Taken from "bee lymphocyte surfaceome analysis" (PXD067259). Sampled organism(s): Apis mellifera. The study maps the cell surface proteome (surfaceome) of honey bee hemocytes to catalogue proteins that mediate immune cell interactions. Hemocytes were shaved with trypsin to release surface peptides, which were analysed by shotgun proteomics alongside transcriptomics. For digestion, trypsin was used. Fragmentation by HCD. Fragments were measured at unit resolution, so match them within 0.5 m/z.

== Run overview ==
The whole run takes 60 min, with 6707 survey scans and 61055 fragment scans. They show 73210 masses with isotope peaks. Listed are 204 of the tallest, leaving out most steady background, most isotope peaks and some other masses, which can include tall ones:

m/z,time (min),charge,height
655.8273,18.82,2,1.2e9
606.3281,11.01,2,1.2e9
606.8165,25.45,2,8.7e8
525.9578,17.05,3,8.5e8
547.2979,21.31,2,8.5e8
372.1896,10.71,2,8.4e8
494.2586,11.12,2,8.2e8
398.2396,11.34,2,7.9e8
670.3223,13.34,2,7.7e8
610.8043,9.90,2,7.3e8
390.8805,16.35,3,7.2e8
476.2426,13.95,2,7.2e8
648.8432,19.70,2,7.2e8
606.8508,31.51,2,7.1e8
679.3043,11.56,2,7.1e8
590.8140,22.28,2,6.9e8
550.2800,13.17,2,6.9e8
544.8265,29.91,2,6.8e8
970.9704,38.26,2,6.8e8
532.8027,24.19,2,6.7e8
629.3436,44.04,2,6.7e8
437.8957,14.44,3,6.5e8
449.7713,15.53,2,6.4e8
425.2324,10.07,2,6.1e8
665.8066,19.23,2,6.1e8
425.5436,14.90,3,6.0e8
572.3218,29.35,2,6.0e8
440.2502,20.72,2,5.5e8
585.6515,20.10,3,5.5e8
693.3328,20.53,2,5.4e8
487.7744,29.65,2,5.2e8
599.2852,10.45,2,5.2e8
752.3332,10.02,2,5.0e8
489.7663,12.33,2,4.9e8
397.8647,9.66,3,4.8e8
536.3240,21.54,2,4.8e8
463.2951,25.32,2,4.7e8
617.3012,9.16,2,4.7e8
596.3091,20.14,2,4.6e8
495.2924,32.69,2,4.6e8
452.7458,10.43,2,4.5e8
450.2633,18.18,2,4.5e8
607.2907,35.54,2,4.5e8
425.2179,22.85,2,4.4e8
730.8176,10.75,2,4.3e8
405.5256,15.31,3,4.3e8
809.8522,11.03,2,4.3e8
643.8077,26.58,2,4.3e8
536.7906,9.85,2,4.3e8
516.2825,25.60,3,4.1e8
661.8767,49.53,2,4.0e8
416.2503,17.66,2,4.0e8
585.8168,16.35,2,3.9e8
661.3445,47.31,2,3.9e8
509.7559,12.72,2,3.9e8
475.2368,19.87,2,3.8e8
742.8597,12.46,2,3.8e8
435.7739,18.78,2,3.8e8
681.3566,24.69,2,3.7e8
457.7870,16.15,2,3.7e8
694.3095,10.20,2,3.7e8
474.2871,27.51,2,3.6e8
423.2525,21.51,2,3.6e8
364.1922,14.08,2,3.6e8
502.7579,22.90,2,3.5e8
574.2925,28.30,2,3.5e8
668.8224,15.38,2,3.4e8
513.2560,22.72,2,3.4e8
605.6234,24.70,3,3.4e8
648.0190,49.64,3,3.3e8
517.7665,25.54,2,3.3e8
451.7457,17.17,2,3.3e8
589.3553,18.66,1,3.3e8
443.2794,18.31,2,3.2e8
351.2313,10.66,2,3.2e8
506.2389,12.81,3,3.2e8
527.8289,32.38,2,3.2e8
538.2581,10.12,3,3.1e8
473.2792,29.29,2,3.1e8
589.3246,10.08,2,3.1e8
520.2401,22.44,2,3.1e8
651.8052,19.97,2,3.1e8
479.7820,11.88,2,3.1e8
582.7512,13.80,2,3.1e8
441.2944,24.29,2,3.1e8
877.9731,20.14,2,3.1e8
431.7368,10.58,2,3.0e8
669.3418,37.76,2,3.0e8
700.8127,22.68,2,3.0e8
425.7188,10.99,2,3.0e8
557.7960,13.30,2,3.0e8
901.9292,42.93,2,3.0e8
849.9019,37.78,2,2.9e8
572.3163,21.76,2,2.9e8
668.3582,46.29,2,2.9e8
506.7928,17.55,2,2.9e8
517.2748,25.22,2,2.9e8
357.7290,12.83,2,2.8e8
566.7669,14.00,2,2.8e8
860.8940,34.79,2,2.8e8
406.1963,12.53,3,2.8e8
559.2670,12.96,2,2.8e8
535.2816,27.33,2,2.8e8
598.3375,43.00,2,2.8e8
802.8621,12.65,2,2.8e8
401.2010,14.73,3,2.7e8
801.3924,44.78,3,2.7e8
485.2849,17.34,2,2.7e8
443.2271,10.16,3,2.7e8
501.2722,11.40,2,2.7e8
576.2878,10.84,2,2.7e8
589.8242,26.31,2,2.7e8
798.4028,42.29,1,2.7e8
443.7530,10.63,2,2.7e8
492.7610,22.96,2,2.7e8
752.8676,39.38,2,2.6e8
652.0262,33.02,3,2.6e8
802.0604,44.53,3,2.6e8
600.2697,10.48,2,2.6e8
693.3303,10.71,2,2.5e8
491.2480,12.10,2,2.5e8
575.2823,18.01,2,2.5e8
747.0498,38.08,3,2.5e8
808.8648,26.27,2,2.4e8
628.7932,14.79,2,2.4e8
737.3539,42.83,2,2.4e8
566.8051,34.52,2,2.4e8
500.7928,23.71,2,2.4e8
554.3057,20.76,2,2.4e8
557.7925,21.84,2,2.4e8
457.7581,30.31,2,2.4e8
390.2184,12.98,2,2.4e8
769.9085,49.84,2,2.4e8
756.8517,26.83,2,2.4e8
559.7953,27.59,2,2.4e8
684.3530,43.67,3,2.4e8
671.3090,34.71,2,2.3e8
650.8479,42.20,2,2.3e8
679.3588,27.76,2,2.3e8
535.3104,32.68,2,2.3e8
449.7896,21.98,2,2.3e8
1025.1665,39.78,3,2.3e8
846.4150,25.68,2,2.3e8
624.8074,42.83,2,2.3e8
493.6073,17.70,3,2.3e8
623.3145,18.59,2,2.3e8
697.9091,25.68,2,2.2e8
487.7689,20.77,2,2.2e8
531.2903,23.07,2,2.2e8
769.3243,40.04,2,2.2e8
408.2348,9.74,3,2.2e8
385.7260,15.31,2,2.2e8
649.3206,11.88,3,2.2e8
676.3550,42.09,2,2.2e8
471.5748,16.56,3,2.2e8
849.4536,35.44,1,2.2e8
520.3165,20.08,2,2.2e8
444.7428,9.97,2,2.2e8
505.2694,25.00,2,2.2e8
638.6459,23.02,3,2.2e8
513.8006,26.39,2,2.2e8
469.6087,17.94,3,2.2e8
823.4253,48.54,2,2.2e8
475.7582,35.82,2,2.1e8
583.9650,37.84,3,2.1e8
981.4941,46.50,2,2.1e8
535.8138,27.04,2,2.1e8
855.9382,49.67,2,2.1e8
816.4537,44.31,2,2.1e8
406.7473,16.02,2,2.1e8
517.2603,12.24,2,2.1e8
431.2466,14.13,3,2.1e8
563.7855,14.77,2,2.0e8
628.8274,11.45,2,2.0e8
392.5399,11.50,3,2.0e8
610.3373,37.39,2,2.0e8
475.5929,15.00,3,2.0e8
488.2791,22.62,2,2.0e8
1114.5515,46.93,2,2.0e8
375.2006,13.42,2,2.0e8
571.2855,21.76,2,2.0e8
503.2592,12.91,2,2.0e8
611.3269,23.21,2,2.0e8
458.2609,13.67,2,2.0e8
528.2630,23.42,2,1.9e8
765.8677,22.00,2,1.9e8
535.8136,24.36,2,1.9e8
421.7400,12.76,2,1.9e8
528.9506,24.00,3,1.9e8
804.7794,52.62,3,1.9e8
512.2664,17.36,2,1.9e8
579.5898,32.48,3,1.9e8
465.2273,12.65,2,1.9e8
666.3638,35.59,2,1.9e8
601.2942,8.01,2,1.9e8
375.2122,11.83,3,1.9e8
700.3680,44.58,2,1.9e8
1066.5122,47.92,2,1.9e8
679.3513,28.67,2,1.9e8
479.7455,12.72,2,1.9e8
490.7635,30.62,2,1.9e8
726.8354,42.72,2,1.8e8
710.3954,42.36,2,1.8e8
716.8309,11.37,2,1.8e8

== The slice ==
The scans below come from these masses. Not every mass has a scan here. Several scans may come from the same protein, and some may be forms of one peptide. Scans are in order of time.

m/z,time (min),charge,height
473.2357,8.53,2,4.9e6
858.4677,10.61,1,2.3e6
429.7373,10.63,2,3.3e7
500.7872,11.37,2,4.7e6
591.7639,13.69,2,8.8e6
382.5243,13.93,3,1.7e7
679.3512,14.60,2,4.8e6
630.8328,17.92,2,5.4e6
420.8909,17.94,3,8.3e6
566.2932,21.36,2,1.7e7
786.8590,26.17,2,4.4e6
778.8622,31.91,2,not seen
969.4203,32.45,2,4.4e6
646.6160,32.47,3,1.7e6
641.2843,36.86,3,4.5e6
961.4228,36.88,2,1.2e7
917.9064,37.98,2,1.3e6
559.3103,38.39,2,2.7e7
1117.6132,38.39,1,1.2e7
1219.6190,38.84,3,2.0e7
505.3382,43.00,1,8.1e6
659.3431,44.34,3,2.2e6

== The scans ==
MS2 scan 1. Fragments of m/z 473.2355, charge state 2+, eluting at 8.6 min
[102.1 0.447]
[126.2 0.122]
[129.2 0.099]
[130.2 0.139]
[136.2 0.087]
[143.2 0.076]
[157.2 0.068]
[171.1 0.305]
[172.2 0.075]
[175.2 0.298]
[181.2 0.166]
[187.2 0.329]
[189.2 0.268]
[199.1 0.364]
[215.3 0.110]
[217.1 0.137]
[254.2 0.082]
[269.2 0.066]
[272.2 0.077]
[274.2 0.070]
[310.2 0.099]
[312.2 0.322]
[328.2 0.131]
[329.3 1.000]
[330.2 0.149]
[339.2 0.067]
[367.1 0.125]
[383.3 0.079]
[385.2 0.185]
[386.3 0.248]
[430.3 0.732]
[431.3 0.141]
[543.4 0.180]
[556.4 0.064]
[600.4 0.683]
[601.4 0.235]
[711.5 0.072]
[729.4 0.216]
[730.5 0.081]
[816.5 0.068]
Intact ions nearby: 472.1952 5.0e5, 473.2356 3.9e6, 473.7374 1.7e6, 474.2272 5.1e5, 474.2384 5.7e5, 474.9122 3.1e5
Ion assignments:
- 175.2: y1
- 329.3: y3
- 430.3: y4
- 543.4: y5
- 272.2: y5++
- 600.4: y6
- 729.4: y7
- 816.5: y8
- 217.1: b2
- 157.2: y1-H2O
- 312.2: y3-NH3
- 711.5: y7-H2O
- 199.1: b2-H2O
- 328.2: b3-H2O
- 385.2: b4-H2O
- 102.1: a1
- 189.2: a2
- 431.3: y4 isotope
- 601.4: y6 isotope
- 730.5: y7 isotope
Putative peptide: ESEGLTPGR
Match confidence: confident
Source protein: Medium-chain specific acyl-CoA dehydrogenase, mitochondrial (408567, A0A7M7R2U7)

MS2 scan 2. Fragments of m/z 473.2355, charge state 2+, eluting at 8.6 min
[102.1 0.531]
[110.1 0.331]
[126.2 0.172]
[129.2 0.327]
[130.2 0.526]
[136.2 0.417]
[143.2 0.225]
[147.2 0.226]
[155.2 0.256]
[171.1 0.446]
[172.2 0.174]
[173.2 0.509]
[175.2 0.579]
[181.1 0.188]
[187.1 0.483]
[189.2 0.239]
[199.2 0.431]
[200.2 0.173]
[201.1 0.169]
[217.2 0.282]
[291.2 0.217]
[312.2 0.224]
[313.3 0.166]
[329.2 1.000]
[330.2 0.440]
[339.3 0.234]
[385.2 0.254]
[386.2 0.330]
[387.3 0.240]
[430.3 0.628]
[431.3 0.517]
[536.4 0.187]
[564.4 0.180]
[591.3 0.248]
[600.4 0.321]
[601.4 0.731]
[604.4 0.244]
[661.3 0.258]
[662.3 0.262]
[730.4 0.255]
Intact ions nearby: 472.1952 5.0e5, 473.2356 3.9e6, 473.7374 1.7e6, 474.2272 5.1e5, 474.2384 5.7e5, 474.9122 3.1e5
Same precursor as scan 1 and at about the same time. Shared peaks include that scan's b2, y1, y3, y4 and y6.
Ion assignments:
- 175.2: y1
- 329.2: y3
- 430.3: y4
- 600.4: y6
- 217.2: b2
- 312.2: y3-NH3
- 199.2: b2-H2O
- 385.2: b4-H2O
- 102.1: a1
- 189.2: a2
Putative peptide: ESEGLTPGR
Match confidence: confident
Source protein: Medium-chain specific acyl-CoA dehydrogenase, mitochondrial (408567, A0A7M7R2U7)

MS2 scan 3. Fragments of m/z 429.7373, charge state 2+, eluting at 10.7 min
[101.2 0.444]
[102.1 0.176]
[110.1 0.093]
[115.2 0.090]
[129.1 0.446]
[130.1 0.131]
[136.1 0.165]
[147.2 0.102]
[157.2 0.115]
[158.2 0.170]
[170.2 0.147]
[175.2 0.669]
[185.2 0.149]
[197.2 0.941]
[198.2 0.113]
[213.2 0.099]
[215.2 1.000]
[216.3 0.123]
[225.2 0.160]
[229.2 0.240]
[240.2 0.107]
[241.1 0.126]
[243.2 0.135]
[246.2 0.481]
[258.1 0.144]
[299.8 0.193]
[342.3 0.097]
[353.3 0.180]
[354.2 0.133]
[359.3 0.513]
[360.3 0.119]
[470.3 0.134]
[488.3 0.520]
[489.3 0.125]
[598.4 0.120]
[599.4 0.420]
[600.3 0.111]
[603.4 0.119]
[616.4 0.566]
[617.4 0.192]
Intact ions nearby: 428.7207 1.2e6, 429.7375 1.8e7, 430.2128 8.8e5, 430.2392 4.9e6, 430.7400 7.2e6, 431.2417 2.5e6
Ion assignments:
- 175.2: y1
- 246.2: y2
- 359.3: y3
- 488.3: y4
- 616.4: y5
- 243.2: b2
- 157.2: y1-H2O
- 342.3: y3-NH3
- 470.3: y4-H2O
- 598.4: y5-H2O
- 225.2: b2-H2O
- 353.3: b3-H2O
- 215.2: a2
- 360.3: y3 isotope
- 489.3: y4 isotope
- 617.4: y5 isotope
Putative peptide: EIQELAR
Match confidence: confident
Source protein: Medium-chain specific acyl-CoA dehydrogenase, mitochondrial (408567, A0A7M7R2U7)

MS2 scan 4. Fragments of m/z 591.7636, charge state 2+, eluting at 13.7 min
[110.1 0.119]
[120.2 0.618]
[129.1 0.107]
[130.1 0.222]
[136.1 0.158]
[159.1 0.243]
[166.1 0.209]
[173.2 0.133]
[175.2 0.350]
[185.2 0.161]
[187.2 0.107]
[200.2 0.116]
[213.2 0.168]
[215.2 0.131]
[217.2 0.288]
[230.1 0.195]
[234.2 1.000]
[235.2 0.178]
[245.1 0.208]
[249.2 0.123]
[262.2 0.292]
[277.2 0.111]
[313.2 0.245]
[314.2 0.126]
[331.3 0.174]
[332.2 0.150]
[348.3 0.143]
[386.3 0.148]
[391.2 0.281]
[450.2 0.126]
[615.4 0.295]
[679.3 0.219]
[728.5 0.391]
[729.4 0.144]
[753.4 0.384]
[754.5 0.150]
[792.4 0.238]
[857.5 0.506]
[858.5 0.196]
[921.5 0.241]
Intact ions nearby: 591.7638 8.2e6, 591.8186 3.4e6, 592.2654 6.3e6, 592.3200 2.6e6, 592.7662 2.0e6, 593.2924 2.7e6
Ion assignments:
- 175.2: y1
- 450.2: y3
- 679.3: y5
- 792.4: y6
- 921.5: y7
- 262.2: b2
- 391.2: b3
- 245.1: b2-NH3
- 234.2: a2
- 120.2: immonium F
Putative peptide: NFELNDM(ox)QR
Match confidence: confident
Source protein: Medium-chain specific acyl-CoA dehydrogenase, mitochondrial (408567, A0A7M7R2U7)

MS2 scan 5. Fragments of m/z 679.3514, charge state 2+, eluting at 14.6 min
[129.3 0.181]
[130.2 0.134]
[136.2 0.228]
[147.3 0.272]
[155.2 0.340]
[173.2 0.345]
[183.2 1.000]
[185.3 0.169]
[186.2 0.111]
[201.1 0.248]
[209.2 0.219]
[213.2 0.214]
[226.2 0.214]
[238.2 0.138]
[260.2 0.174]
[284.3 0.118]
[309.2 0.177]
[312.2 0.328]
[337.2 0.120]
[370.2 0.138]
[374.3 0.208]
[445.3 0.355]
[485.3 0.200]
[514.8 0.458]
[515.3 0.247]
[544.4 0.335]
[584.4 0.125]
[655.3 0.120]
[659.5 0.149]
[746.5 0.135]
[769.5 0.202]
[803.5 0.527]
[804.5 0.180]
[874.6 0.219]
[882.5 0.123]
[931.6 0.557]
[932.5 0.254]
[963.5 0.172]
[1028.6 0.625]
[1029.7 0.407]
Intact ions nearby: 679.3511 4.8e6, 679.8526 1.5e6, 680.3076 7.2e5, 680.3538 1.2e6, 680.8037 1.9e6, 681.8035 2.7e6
Ion assignments:
- 147.3: y1
- 260.2: y2
- 374.3: y3
- 445.3: y4
- 544.4: y5
- 659.5: y6
- 746.5: y7
- 803.5: y8
- 874.6: y9
- 931.6: y10
- 1028.6: y11
- 514.8: y11++
- 201.1: b2
- 129.3: y1-H2O
- 183.2: b2-H2O
- 312.2: b3-H2O
- 173.2: a2
- 584.4: a7
- 804.5: y8 isotope
- 932.5: y10 isotope
- 1029.7: y11 isotope
Putative peptide: VTEPGAGSDVANIK
Match confidence: confident
Source protein: Medium-chain specific acyl-CoA dehydrogenase, mitochondrial (408567, A0A7M7R2U7)

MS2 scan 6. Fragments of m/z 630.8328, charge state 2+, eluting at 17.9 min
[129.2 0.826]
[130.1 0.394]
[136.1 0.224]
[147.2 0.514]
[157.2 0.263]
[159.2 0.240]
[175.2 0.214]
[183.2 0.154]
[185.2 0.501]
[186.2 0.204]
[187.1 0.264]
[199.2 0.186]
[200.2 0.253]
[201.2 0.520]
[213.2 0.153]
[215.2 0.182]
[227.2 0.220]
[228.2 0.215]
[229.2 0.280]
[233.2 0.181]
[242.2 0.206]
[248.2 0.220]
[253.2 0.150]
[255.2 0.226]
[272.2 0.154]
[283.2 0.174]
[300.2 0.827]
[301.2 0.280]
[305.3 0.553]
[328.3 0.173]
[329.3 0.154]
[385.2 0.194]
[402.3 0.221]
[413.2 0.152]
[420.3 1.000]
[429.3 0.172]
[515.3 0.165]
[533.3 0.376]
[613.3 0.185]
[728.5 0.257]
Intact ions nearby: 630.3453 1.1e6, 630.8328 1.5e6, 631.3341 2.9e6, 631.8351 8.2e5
Ion assignments:
- 147.2: y1
- 248.2: y2
- 305.3: y3
- 420.3: y4
- 533.3: y5
- 186.2: b2
- 300.2: b3
- 429.3: b4
- 728.5: b6
- 129.2: y1-H2O
- 402.3: y4-H2O
- 515.3: y5-H2O
- 283.2: b3-NH3
- 272.2: a3
- 159.2: immonium W
Putative peptide: KGNEWIIN(deam)GTK
Match confidence: confident
Source protein: Medium-chain specific acyl-CoA dehydrogenase, mitochondrial (408567, A0A7M7R2U7)

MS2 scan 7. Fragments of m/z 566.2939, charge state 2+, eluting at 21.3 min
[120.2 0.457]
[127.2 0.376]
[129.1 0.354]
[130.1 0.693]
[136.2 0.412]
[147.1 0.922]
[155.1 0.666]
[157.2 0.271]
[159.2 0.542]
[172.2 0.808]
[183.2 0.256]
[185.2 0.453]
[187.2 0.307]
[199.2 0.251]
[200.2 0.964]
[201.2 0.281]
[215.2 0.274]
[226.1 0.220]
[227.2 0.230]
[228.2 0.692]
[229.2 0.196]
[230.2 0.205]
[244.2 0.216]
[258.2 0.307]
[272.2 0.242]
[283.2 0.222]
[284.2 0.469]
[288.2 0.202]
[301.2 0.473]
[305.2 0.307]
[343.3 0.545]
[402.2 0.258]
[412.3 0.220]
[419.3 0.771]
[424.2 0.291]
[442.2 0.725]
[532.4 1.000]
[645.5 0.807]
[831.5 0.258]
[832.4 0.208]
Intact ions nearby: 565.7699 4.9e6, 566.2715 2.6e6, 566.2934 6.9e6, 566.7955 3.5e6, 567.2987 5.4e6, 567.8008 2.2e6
Ion assignments:
- 147.1: y1
- 305.2: y3
- 419.3: y4
- 532.4: y5
- 645.5: y6
- 831.5: y7
- 172.2: b2
- 301.2: b3
- 129.1: y1-H2O
- 230.2: y2-H2O
- 288.2: y3-NH3
- 402.2: y4-NH3
- 155.1: b2-NH3
- 283.2: b3-H2O
- 284.2: b3-NH3
- 159.2: immonium W
Putative peptide: GNEWIINGTK
Match confidence: confident
Source protein: Medium-chain specific acyl-CoA dehydrogenase, mitochondrial (408567, A0A7M7R2U7)

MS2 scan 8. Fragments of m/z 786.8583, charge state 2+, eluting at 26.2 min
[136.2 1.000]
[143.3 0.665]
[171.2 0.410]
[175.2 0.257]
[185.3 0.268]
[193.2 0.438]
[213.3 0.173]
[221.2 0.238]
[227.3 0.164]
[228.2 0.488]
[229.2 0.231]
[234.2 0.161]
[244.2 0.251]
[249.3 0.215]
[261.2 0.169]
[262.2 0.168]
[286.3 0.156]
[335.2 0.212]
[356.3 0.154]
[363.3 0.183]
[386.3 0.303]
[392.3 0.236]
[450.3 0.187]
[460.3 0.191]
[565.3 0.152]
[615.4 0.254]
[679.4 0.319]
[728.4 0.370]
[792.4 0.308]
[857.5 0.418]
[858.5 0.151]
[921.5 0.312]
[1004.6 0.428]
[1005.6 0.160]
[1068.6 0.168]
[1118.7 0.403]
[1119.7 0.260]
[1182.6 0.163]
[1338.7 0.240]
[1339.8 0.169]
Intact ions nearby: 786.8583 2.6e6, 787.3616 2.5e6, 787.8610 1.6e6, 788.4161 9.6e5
Compared with scan 4, this peptide measures about 390.19 Da heavier. Shared peaks include scan 4's y1, y3, y5, y6 and y7.
Ion assignments:
- 175.2: y1
- 450.3: y3
- 565.3: y4
- 679.4: y5
- 792.4: y6
- 921.5: y7
- 1068.6: y8
- 1182.6: y9
- 171.2: b2
- 228.2: b3
- 286.3: y2-NH3
- 143.3: a2
- 363.3: a4
- 136.2: immonium Y
Putative peptide: AVGYNFELNDM(ox)QR
Match confidence: confident
Source protein: Medium-chain specific acyl-CoA dehydrogenase, mitochondrial (408567, A0A7M7R2U7)

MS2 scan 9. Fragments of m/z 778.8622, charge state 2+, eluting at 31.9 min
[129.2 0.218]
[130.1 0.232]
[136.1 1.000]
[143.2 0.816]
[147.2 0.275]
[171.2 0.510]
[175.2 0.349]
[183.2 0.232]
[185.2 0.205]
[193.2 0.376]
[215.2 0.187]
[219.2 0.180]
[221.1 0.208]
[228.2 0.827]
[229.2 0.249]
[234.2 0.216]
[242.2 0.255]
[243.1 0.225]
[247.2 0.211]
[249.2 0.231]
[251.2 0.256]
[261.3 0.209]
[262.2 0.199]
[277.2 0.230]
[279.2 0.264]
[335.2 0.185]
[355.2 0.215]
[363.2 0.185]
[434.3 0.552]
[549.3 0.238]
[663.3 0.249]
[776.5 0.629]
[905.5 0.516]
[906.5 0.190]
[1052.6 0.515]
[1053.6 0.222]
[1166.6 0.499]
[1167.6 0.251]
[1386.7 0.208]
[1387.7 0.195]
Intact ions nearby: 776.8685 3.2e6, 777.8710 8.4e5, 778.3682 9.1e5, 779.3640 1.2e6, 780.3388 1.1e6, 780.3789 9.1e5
Relative to scan 8, the neutral mass is about 15.99 Da lighter. Recurring here: that scan's b2, b3 and y1. Shifted by that mass: scan 8's y3 to 434.3, y4 to 549.3, y5 to 663.3, y6 to 776.5, y7 to 905.5.
Ion assignments:
- 175.2: y1
- 434.3: y3
- 549.3: y4
- 663.3: y5
- 776.5: y6
- 905.5: y7
- 1052.6: y8
- 1166.6: y9
- 1386.7: y11
- 171.2: b2
- 228.2: b3
- 143.2: a2
- 363.2: a4
- 136.1: immonium Y
- 906.5: y7 isotope
- 1053.6: y8 isotope
- 1167.6: y9 isotope
- 1387.7: y11 isotope
Putative peptide: AVGYNFELNDMQR
Match confidence: confident
Source protein: Medium-chain specific acyl-CoA dehydrogenase, mitochondrial (408567, A0A7M7R2U7)

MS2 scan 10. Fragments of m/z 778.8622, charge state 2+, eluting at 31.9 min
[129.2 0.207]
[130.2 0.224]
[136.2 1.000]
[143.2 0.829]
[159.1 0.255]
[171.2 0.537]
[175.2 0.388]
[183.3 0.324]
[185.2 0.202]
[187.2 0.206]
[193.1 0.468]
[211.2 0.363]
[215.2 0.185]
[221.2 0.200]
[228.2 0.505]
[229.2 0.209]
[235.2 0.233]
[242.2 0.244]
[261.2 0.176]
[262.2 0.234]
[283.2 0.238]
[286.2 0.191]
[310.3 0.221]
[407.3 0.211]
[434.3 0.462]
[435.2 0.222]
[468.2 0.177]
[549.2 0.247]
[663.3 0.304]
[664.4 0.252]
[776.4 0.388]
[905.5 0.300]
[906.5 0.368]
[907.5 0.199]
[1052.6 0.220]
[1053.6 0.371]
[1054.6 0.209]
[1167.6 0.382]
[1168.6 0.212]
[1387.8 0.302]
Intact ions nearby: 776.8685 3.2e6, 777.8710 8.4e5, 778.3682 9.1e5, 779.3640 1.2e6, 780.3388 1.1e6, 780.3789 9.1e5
The same precursor as scan 9 and at about the same time. Shared peaks include scan 9's b3, y1, y3, y4, y5, y6, y7 and y8.
Ion assignments:
- 175.2: y1
- 434.3: y3
- 549.2: y4
- 663.3: y5
- 776.4: y6
- 905.5: y7
- 1052.6: y8
- 171.2: b2
- 228.2: b3
- 286.2: y2-NH3
- 143.2: a2
- 136.2: immonium Y
Putative peptide: AVGYNFELNDMQR
Match confidence: confident
Source protein: Medium-chain specific acyl-CoA dehydrogenase, mitochondrial (408567, A0A7M7R2U7)

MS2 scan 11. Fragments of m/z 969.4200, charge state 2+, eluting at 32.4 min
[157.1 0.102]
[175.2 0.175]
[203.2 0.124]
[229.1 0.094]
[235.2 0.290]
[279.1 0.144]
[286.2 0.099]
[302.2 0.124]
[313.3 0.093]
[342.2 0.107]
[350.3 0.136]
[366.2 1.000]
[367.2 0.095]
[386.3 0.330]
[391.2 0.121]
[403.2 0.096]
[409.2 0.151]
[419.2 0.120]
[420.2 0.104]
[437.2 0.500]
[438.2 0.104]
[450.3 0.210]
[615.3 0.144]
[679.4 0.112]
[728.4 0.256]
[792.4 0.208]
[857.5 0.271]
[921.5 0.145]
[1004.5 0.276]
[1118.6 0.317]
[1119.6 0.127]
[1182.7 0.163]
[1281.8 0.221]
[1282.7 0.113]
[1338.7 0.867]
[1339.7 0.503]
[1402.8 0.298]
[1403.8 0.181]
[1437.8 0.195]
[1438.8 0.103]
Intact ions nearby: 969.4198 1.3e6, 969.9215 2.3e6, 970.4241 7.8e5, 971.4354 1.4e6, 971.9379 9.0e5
Compared with scan 8, this peptide measures about 365.12 Da heavier. Shared peaks include that scan's y3, y5, y6, y7 and y9.
Ion assignments:
- 450.3: y3
- 679.4: y5
- 792.4: y6
- 921.5: y7
- 1182.7: y9
- 1402.8: y11
- 203.2: b2
- 366.2: b3
- 437.2: b4
- 157.1: y1-H2O
- 286.2: y2-NH3
- 419.2: b4-H2O
- 409.2: a4
- 728.4: a7
- 175.2: y1 or a2
- 367.2: b3 isotope
- 438.2: b4 isotope
- 1403.8: y11 isotope
Putative peptide: SDYAVGYNFELNDM(ox)QR
Match confidence: confident
Source protein: Medium-chain specific acyl-CoA dehydrogenase, mitochondrial (408567, A0A7M7R2U7)

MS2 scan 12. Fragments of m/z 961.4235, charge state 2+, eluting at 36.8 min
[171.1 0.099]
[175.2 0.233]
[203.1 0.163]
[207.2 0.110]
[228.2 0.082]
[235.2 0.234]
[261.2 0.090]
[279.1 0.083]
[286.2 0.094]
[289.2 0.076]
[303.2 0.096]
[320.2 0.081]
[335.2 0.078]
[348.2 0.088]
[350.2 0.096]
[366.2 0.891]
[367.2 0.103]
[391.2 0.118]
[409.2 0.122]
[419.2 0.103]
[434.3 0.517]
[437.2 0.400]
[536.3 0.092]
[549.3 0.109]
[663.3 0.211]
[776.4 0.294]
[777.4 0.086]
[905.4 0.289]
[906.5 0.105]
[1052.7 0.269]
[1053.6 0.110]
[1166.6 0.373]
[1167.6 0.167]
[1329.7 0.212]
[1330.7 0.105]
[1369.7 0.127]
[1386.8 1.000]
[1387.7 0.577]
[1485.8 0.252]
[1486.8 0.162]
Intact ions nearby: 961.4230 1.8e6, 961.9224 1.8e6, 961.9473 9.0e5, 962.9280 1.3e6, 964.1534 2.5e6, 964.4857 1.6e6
Against scan 11, this peptide measures about 15.99 Da lighter. The peaks in common include that scan's b2, b3 and b4. Moved by the same mass: scan 11's y3 to 434.3, y5 to 663.3, y6 to 776.4, y7 to 905.4, y9 to 1166.6.
Ion assignments:
- 303.2: y2
- 434.3: y3
- 549.3: y4
- 663.3: y5
- 776.4: y6
- 905.4: y7
- 1052.7: y8
- 1166.6: y9
- 1329.7: y10
- 1386.8: y11
- 1485.8: y12
- 203.1: b2
- 366.2: b3
- 437.2: b4
- 536.3: b5
- 286.2: y2-NH3
- 1369.7: y11-NH3
- 348.2: b3-H2O
- 419.2: b4-H2O
- 409.2: a4
- 175.2: y1 or a2
- 367.2: b3 isotope
- 777.4: y6 isotope
- 906.5: y7 isotope
- 1053.6: y8 isotope
- 1167.6: y9 isotope
- 1330.7: y10 isotope
- 1387.7: y11 isotope
- 1486.8: y12 isotope
Putative peptide: SDYAVGYNFELNDMQR
Match confidence: confident
Source protein: Medium-chain specific acyl-CoA dehydrogenase, mitochondrial (408567, A0A7M7R2U7)

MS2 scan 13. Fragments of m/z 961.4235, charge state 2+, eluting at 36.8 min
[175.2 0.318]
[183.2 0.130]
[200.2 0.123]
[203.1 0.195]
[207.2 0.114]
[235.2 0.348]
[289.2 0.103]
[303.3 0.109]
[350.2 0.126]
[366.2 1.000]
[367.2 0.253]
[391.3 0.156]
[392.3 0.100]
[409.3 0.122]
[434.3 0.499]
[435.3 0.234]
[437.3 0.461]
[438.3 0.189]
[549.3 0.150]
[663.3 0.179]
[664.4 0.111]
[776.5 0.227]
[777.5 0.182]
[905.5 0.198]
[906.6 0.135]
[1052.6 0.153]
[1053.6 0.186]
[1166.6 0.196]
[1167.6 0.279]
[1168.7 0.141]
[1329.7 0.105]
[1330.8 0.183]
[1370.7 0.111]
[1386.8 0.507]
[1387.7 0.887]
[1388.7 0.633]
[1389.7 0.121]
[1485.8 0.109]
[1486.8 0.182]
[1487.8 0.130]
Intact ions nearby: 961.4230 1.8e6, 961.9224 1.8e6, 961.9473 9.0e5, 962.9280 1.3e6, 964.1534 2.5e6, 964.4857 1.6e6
The same precursor as scan 12 and at about the same time. Shared peaks include scan 12's y5, y6, y7, y8, y9, y10, y11 and y12.
Ion assignments:
- 175.2: y1
- 303.3: y2
- 434.3: y3
- 549.3: y4
- 663.3: y5
- 776.5: y6
- 905.5: y7
- 1052.6: y8
- 1166.6: y9
- 1329.7: y10
- 1386.8: y11
- 1485.8: y12
- 203.1: b2
- 366.2: b3
- 437.3: b4
- 409.3: a4
- 367.2: b3 isotope
- 438.3: b4 isotope
- 906.6: y7 isotope
Putative peptide: SDYAVGYNFELNDMQR
Match confidence: confident
Source protein: Medium-chain specific acyl-CoA dehydrogenase, mitochondrial (408567, A0A7M7R2U7)

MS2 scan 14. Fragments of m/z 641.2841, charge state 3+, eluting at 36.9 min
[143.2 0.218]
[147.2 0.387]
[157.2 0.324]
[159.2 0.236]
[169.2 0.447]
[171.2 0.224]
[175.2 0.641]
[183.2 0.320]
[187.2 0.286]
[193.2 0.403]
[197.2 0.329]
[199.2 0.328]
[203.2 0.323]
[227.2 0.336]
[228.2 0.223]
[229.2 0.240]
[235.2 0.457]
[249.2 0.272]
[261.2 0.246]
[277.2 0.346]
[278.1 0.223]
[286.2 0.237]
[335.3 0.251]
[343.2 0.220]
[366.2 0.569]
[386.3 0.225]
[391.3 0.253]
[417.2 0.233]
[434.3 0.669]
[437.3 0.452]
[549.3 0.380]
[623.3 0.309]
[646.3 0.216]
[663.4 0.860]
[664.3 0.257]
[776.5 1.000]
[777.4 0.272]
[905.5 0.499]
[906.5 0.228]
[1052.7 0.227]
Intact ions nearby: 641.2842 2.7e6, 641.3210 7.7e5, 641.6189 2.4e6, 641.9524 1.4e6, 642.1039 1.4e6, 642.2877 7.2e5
The same neutral mass as scan 12, at another charge and at about the same time. Shared peaks include that scan's b3, b4, y3, y4, y5, y6, y7 and y8.
Ion assignments:
- 175.2: y1
- 434.3: y3
- 549.3: y4
- 663.4: y5
- 776.5: y6
- 905.5: y7
- 1052.7: y8
- 203.2: b2
- 366.2: b3
- 437.3: b4
- 157.2: y1-H2O
- 286.2: y2-NH3
- 417.2: y3-NH3
- 646.3: y5-NH3
- 664.3: y5 isotope
- 777.4: y6 isotope
- 906.5: y7 isotope
Putative peptide: SDYAVGYNFELNDMQR
Match confidence: confident
Source protein: Medium-chain specific acyl-CoA dehydrogenase, mitochondrial (408567, A0A7M7R2U7)

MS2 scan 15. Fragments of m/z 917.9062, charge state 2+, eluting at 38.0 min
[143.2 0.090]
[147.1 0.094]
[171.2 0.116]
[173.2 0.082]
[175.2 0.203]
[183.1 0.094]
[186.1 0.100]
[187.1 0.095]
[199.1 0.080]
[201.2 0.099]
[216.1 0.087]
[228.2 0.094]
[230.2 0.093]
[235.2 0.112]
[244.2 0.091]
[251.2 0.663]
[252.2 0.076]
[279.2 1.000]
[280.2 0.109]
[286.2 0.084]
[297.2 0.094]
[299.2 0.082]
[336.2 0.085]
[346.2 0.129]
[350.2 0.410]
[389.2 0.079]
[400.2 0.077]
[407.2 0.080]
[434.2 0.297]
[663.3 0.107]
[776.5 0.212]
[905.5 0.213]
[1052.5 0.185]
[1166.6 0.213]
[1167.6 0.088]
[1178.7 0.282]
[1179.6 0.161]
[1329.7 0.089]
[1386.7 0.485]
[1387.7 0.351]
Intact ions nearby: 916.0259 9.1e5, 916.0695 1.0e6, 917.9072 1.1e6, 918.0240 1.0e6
Compared with scan 14, the neutral mass is about 87.03 Da lighter. Recurring here: scan 14's y1, y3, y5, y6, y7 and y8. Shifted by that mass: that scan's b3 to 279.2 (b2 here), b4 to 350.2 (b3 here).
Ion assignments:
- 175.2: y1
- 434.2: y3
- 663.3: y5
- 776.5: y6
- 905.5: y7
- 1052.5: y8
- 1166.6: y9
- 1329.7: y10
- 1386.7: y11
- 279.2: b2
- 350.2: b3
- 286.2: y2-NH3
- 251.2: a2
- 1167.6: y9 isotope
- 1387.7: y11 isotope
Putative peptide: DYAVGYNFELNDMQR
Match confidence: confident
Source protein: Medium-chain specific acyl-CoA dehydrogenase, mitochondrial (408567, A0A7M7R2U7)

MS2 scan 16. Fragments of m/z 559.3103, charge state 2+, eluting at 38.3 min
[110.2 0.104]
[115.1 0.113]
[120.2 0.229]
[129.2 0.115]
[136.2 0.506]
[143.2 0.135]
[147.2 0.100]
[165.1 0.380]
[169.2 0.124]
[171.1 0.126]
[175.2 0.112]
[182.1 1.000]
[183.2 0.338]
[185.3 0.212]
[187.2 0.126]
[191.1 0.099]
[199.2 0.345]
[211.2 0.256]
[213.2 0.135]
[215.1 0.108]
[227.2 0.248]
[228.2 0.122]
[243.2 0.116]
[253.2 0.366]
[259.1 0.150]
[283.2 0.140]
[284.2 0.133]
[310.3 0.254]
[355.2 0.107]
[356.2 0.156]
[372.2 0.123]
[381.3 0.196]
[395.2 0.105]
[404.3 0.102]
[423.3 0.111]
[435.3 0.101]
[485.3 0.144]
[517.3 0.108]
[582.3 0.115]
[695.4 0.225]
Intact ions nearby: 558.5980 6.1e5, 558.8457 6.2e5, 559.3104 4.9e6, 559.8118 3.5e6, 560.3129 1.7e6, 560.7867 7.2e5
Ion assignments:
- 182.1: y1
- 253.2: y2
- 423.3: y4
- 227.2: b2
- 356.2: b3
- 485.3: b4
- 582.3: b5
- 695.4: b6
- 199.2: a2
- 136.2: immonium Y
Putative peptide: LLEEPIVAAY
Match confidence: confident
Source protein: Medium-chain specific acyl-CoA dehydrogenase, mitochondrial (408567, A0A7M7R2U7)

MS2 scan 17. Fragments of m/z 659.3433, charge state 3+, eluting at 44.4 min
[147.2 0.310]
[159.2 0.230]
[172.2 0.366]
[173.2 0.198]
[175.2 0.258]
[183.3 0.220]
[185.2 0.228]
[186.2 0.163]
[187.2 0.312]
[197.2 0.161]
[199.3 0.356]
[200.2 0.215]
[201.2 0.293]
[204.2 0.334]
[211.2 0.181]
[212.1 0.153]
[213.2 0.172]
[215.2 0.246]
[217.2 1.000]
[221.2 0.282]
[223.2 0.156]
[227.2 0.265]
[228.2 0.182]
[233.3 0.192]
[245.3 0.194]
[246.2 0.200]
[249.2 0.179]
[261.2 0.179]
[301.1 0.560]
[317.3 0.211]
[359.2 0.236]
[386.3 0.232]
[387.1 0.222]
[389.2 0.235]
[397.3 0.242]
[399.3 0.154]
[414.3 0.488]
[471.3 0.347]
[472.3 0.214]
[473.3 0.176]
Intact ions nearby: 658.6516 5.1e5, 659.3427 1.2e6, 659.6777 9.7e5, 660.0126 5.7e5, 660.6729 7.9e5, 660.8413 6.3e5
Ion assignments:
- 147.2: y1
- 204.2: y2
- 317.3: y3
- 414.3: y11+++
- 245.3: b2
- 227.2: b2-H2O
- 217.2: a2
Putative peptide: MITFEDVRVPEENVLGK
Match confidence: fairly confident
Source protein: Medium-chain specific acyl-CoA dehydrogenase, mitochondrial (408567, A0A7M7R2U7)

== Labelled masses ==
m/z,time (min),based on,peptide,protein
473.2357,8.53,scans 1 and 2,ESEGLTPGR,"Medium-chain specific acyl-CoA dehydrogenase, mitochondrial (A0A7M7R2U7)"
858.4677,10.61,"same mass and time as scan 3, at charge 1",EIQELAR,"Medium-chain specific acyl-CoA dehydrogenase, mitochondrial (A0A7M7R2U7)"
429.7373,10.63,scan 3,EIQELAR,"Medium-chain specific acyl-CoA dehydrogenase, mitochondrial (A0A7M7R2U7)"
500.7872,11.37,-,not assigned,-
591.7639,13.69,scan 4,NFELNDM(ox)QR,"Medium-chain specific acyl-CoA dehydrogenase, mitochondrial (A0A7M7R2U7)"
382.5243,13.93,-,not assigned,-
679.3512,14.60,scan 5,VTEPGAGSDVANIK,"Medium-chain specific acyl-CoA dehydrogenase, mitochondrial (A0A7M7R2U7)"
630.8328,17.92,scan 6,KGNEWIIN(deam)GTK,"Medium-chain specific acyl-CoA dehydrogenase, mitochondrial (A0A7M7R2U7)"
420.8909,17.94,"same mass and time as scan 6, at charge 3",KGNEWIIN(deam)GTK,"Medium-chain specific acyl-CoA dehydrogenase, mitochondrial (A0A7M7R2U7)"
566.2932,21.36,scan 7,GNEWIINGTK,"Medium-chain specific acyl-CoA dehydrogenase, mitochondrial (A0A7M7R2U7)"
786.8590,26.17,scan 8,AVGYNFELNDM(ox)QR,"Medium-chain specific acyl-CoA dehydrogenase, mitochondrial (A0A7M7R2U7)"
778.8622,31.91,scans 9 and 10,AVGYNFELNDMQR,"Medium-chain specific acyl-CoA dehydrogenase, mitochondrial (A0A7M7R2U7)"
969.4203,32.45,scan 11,SDYAVGYNFELNDM(ox)QR,"Medium-chain specific acyl-CoA dehydrogenase, mitochondrial (A0A7M7R2U7)"
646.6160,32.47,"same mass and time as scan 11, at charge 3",SDYAVGYNFELNDM(ox)QR,"Medium-chain specific acyl-CoA dehydrogenase, mitochondrial (A0A7M7R2U7)"
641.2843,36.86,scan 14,SDYAVGYNFELNDMQR,"Medium-chain specific acyl-CoA dehydrogenase, mitochondrial (A0A7M7R2U7)"
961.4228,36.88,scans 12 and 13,SDYAVGYNFELNDMQR,"Medium-chain specific acyl-CoA dehydrogenase, mitochondrial (A0A7M7R2U7)"
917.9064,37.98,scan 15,DYAVGYNFELNDMQR,"Medium-chain specific acyl-CoA dehydrogenase, mitochondrial (A0A7M7R2U7)"
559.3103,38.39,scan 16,LLEEPIVAAY,"Medium-chain specific acyl-CoA dehydrogenase, mitochondrial (A0A7M7R2U7)"
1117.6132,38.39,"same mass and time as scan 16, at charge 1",LLEEPIVAAY,"Medium-chain specific acyl-CoA dehydrogenase, mitochondrial (A0A7M7R2U7)"
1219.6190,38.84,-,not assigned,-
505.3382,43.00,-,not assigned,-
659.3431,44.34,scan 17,MITFEDVRVPEENVLGK,"Medium-chain specific acyl-CoA dehydrogenase, mitochondrial (A0A7M7R2U7)"

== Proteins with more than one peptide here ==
- Scans 1, 2, 3, 4, 5, 6, 7, 8, 9, 10, 11, 12, 13, 14, 15, 16 and 17: 11 peptides of Medium-chain specific acyl-CoA dehydrogenase, mitochondrial (408567, A0A7M7R2U7). These scans cover residues 26-48, 144-153, 155-168, 174-184, 222-230 and 244-260 of its 417 residues.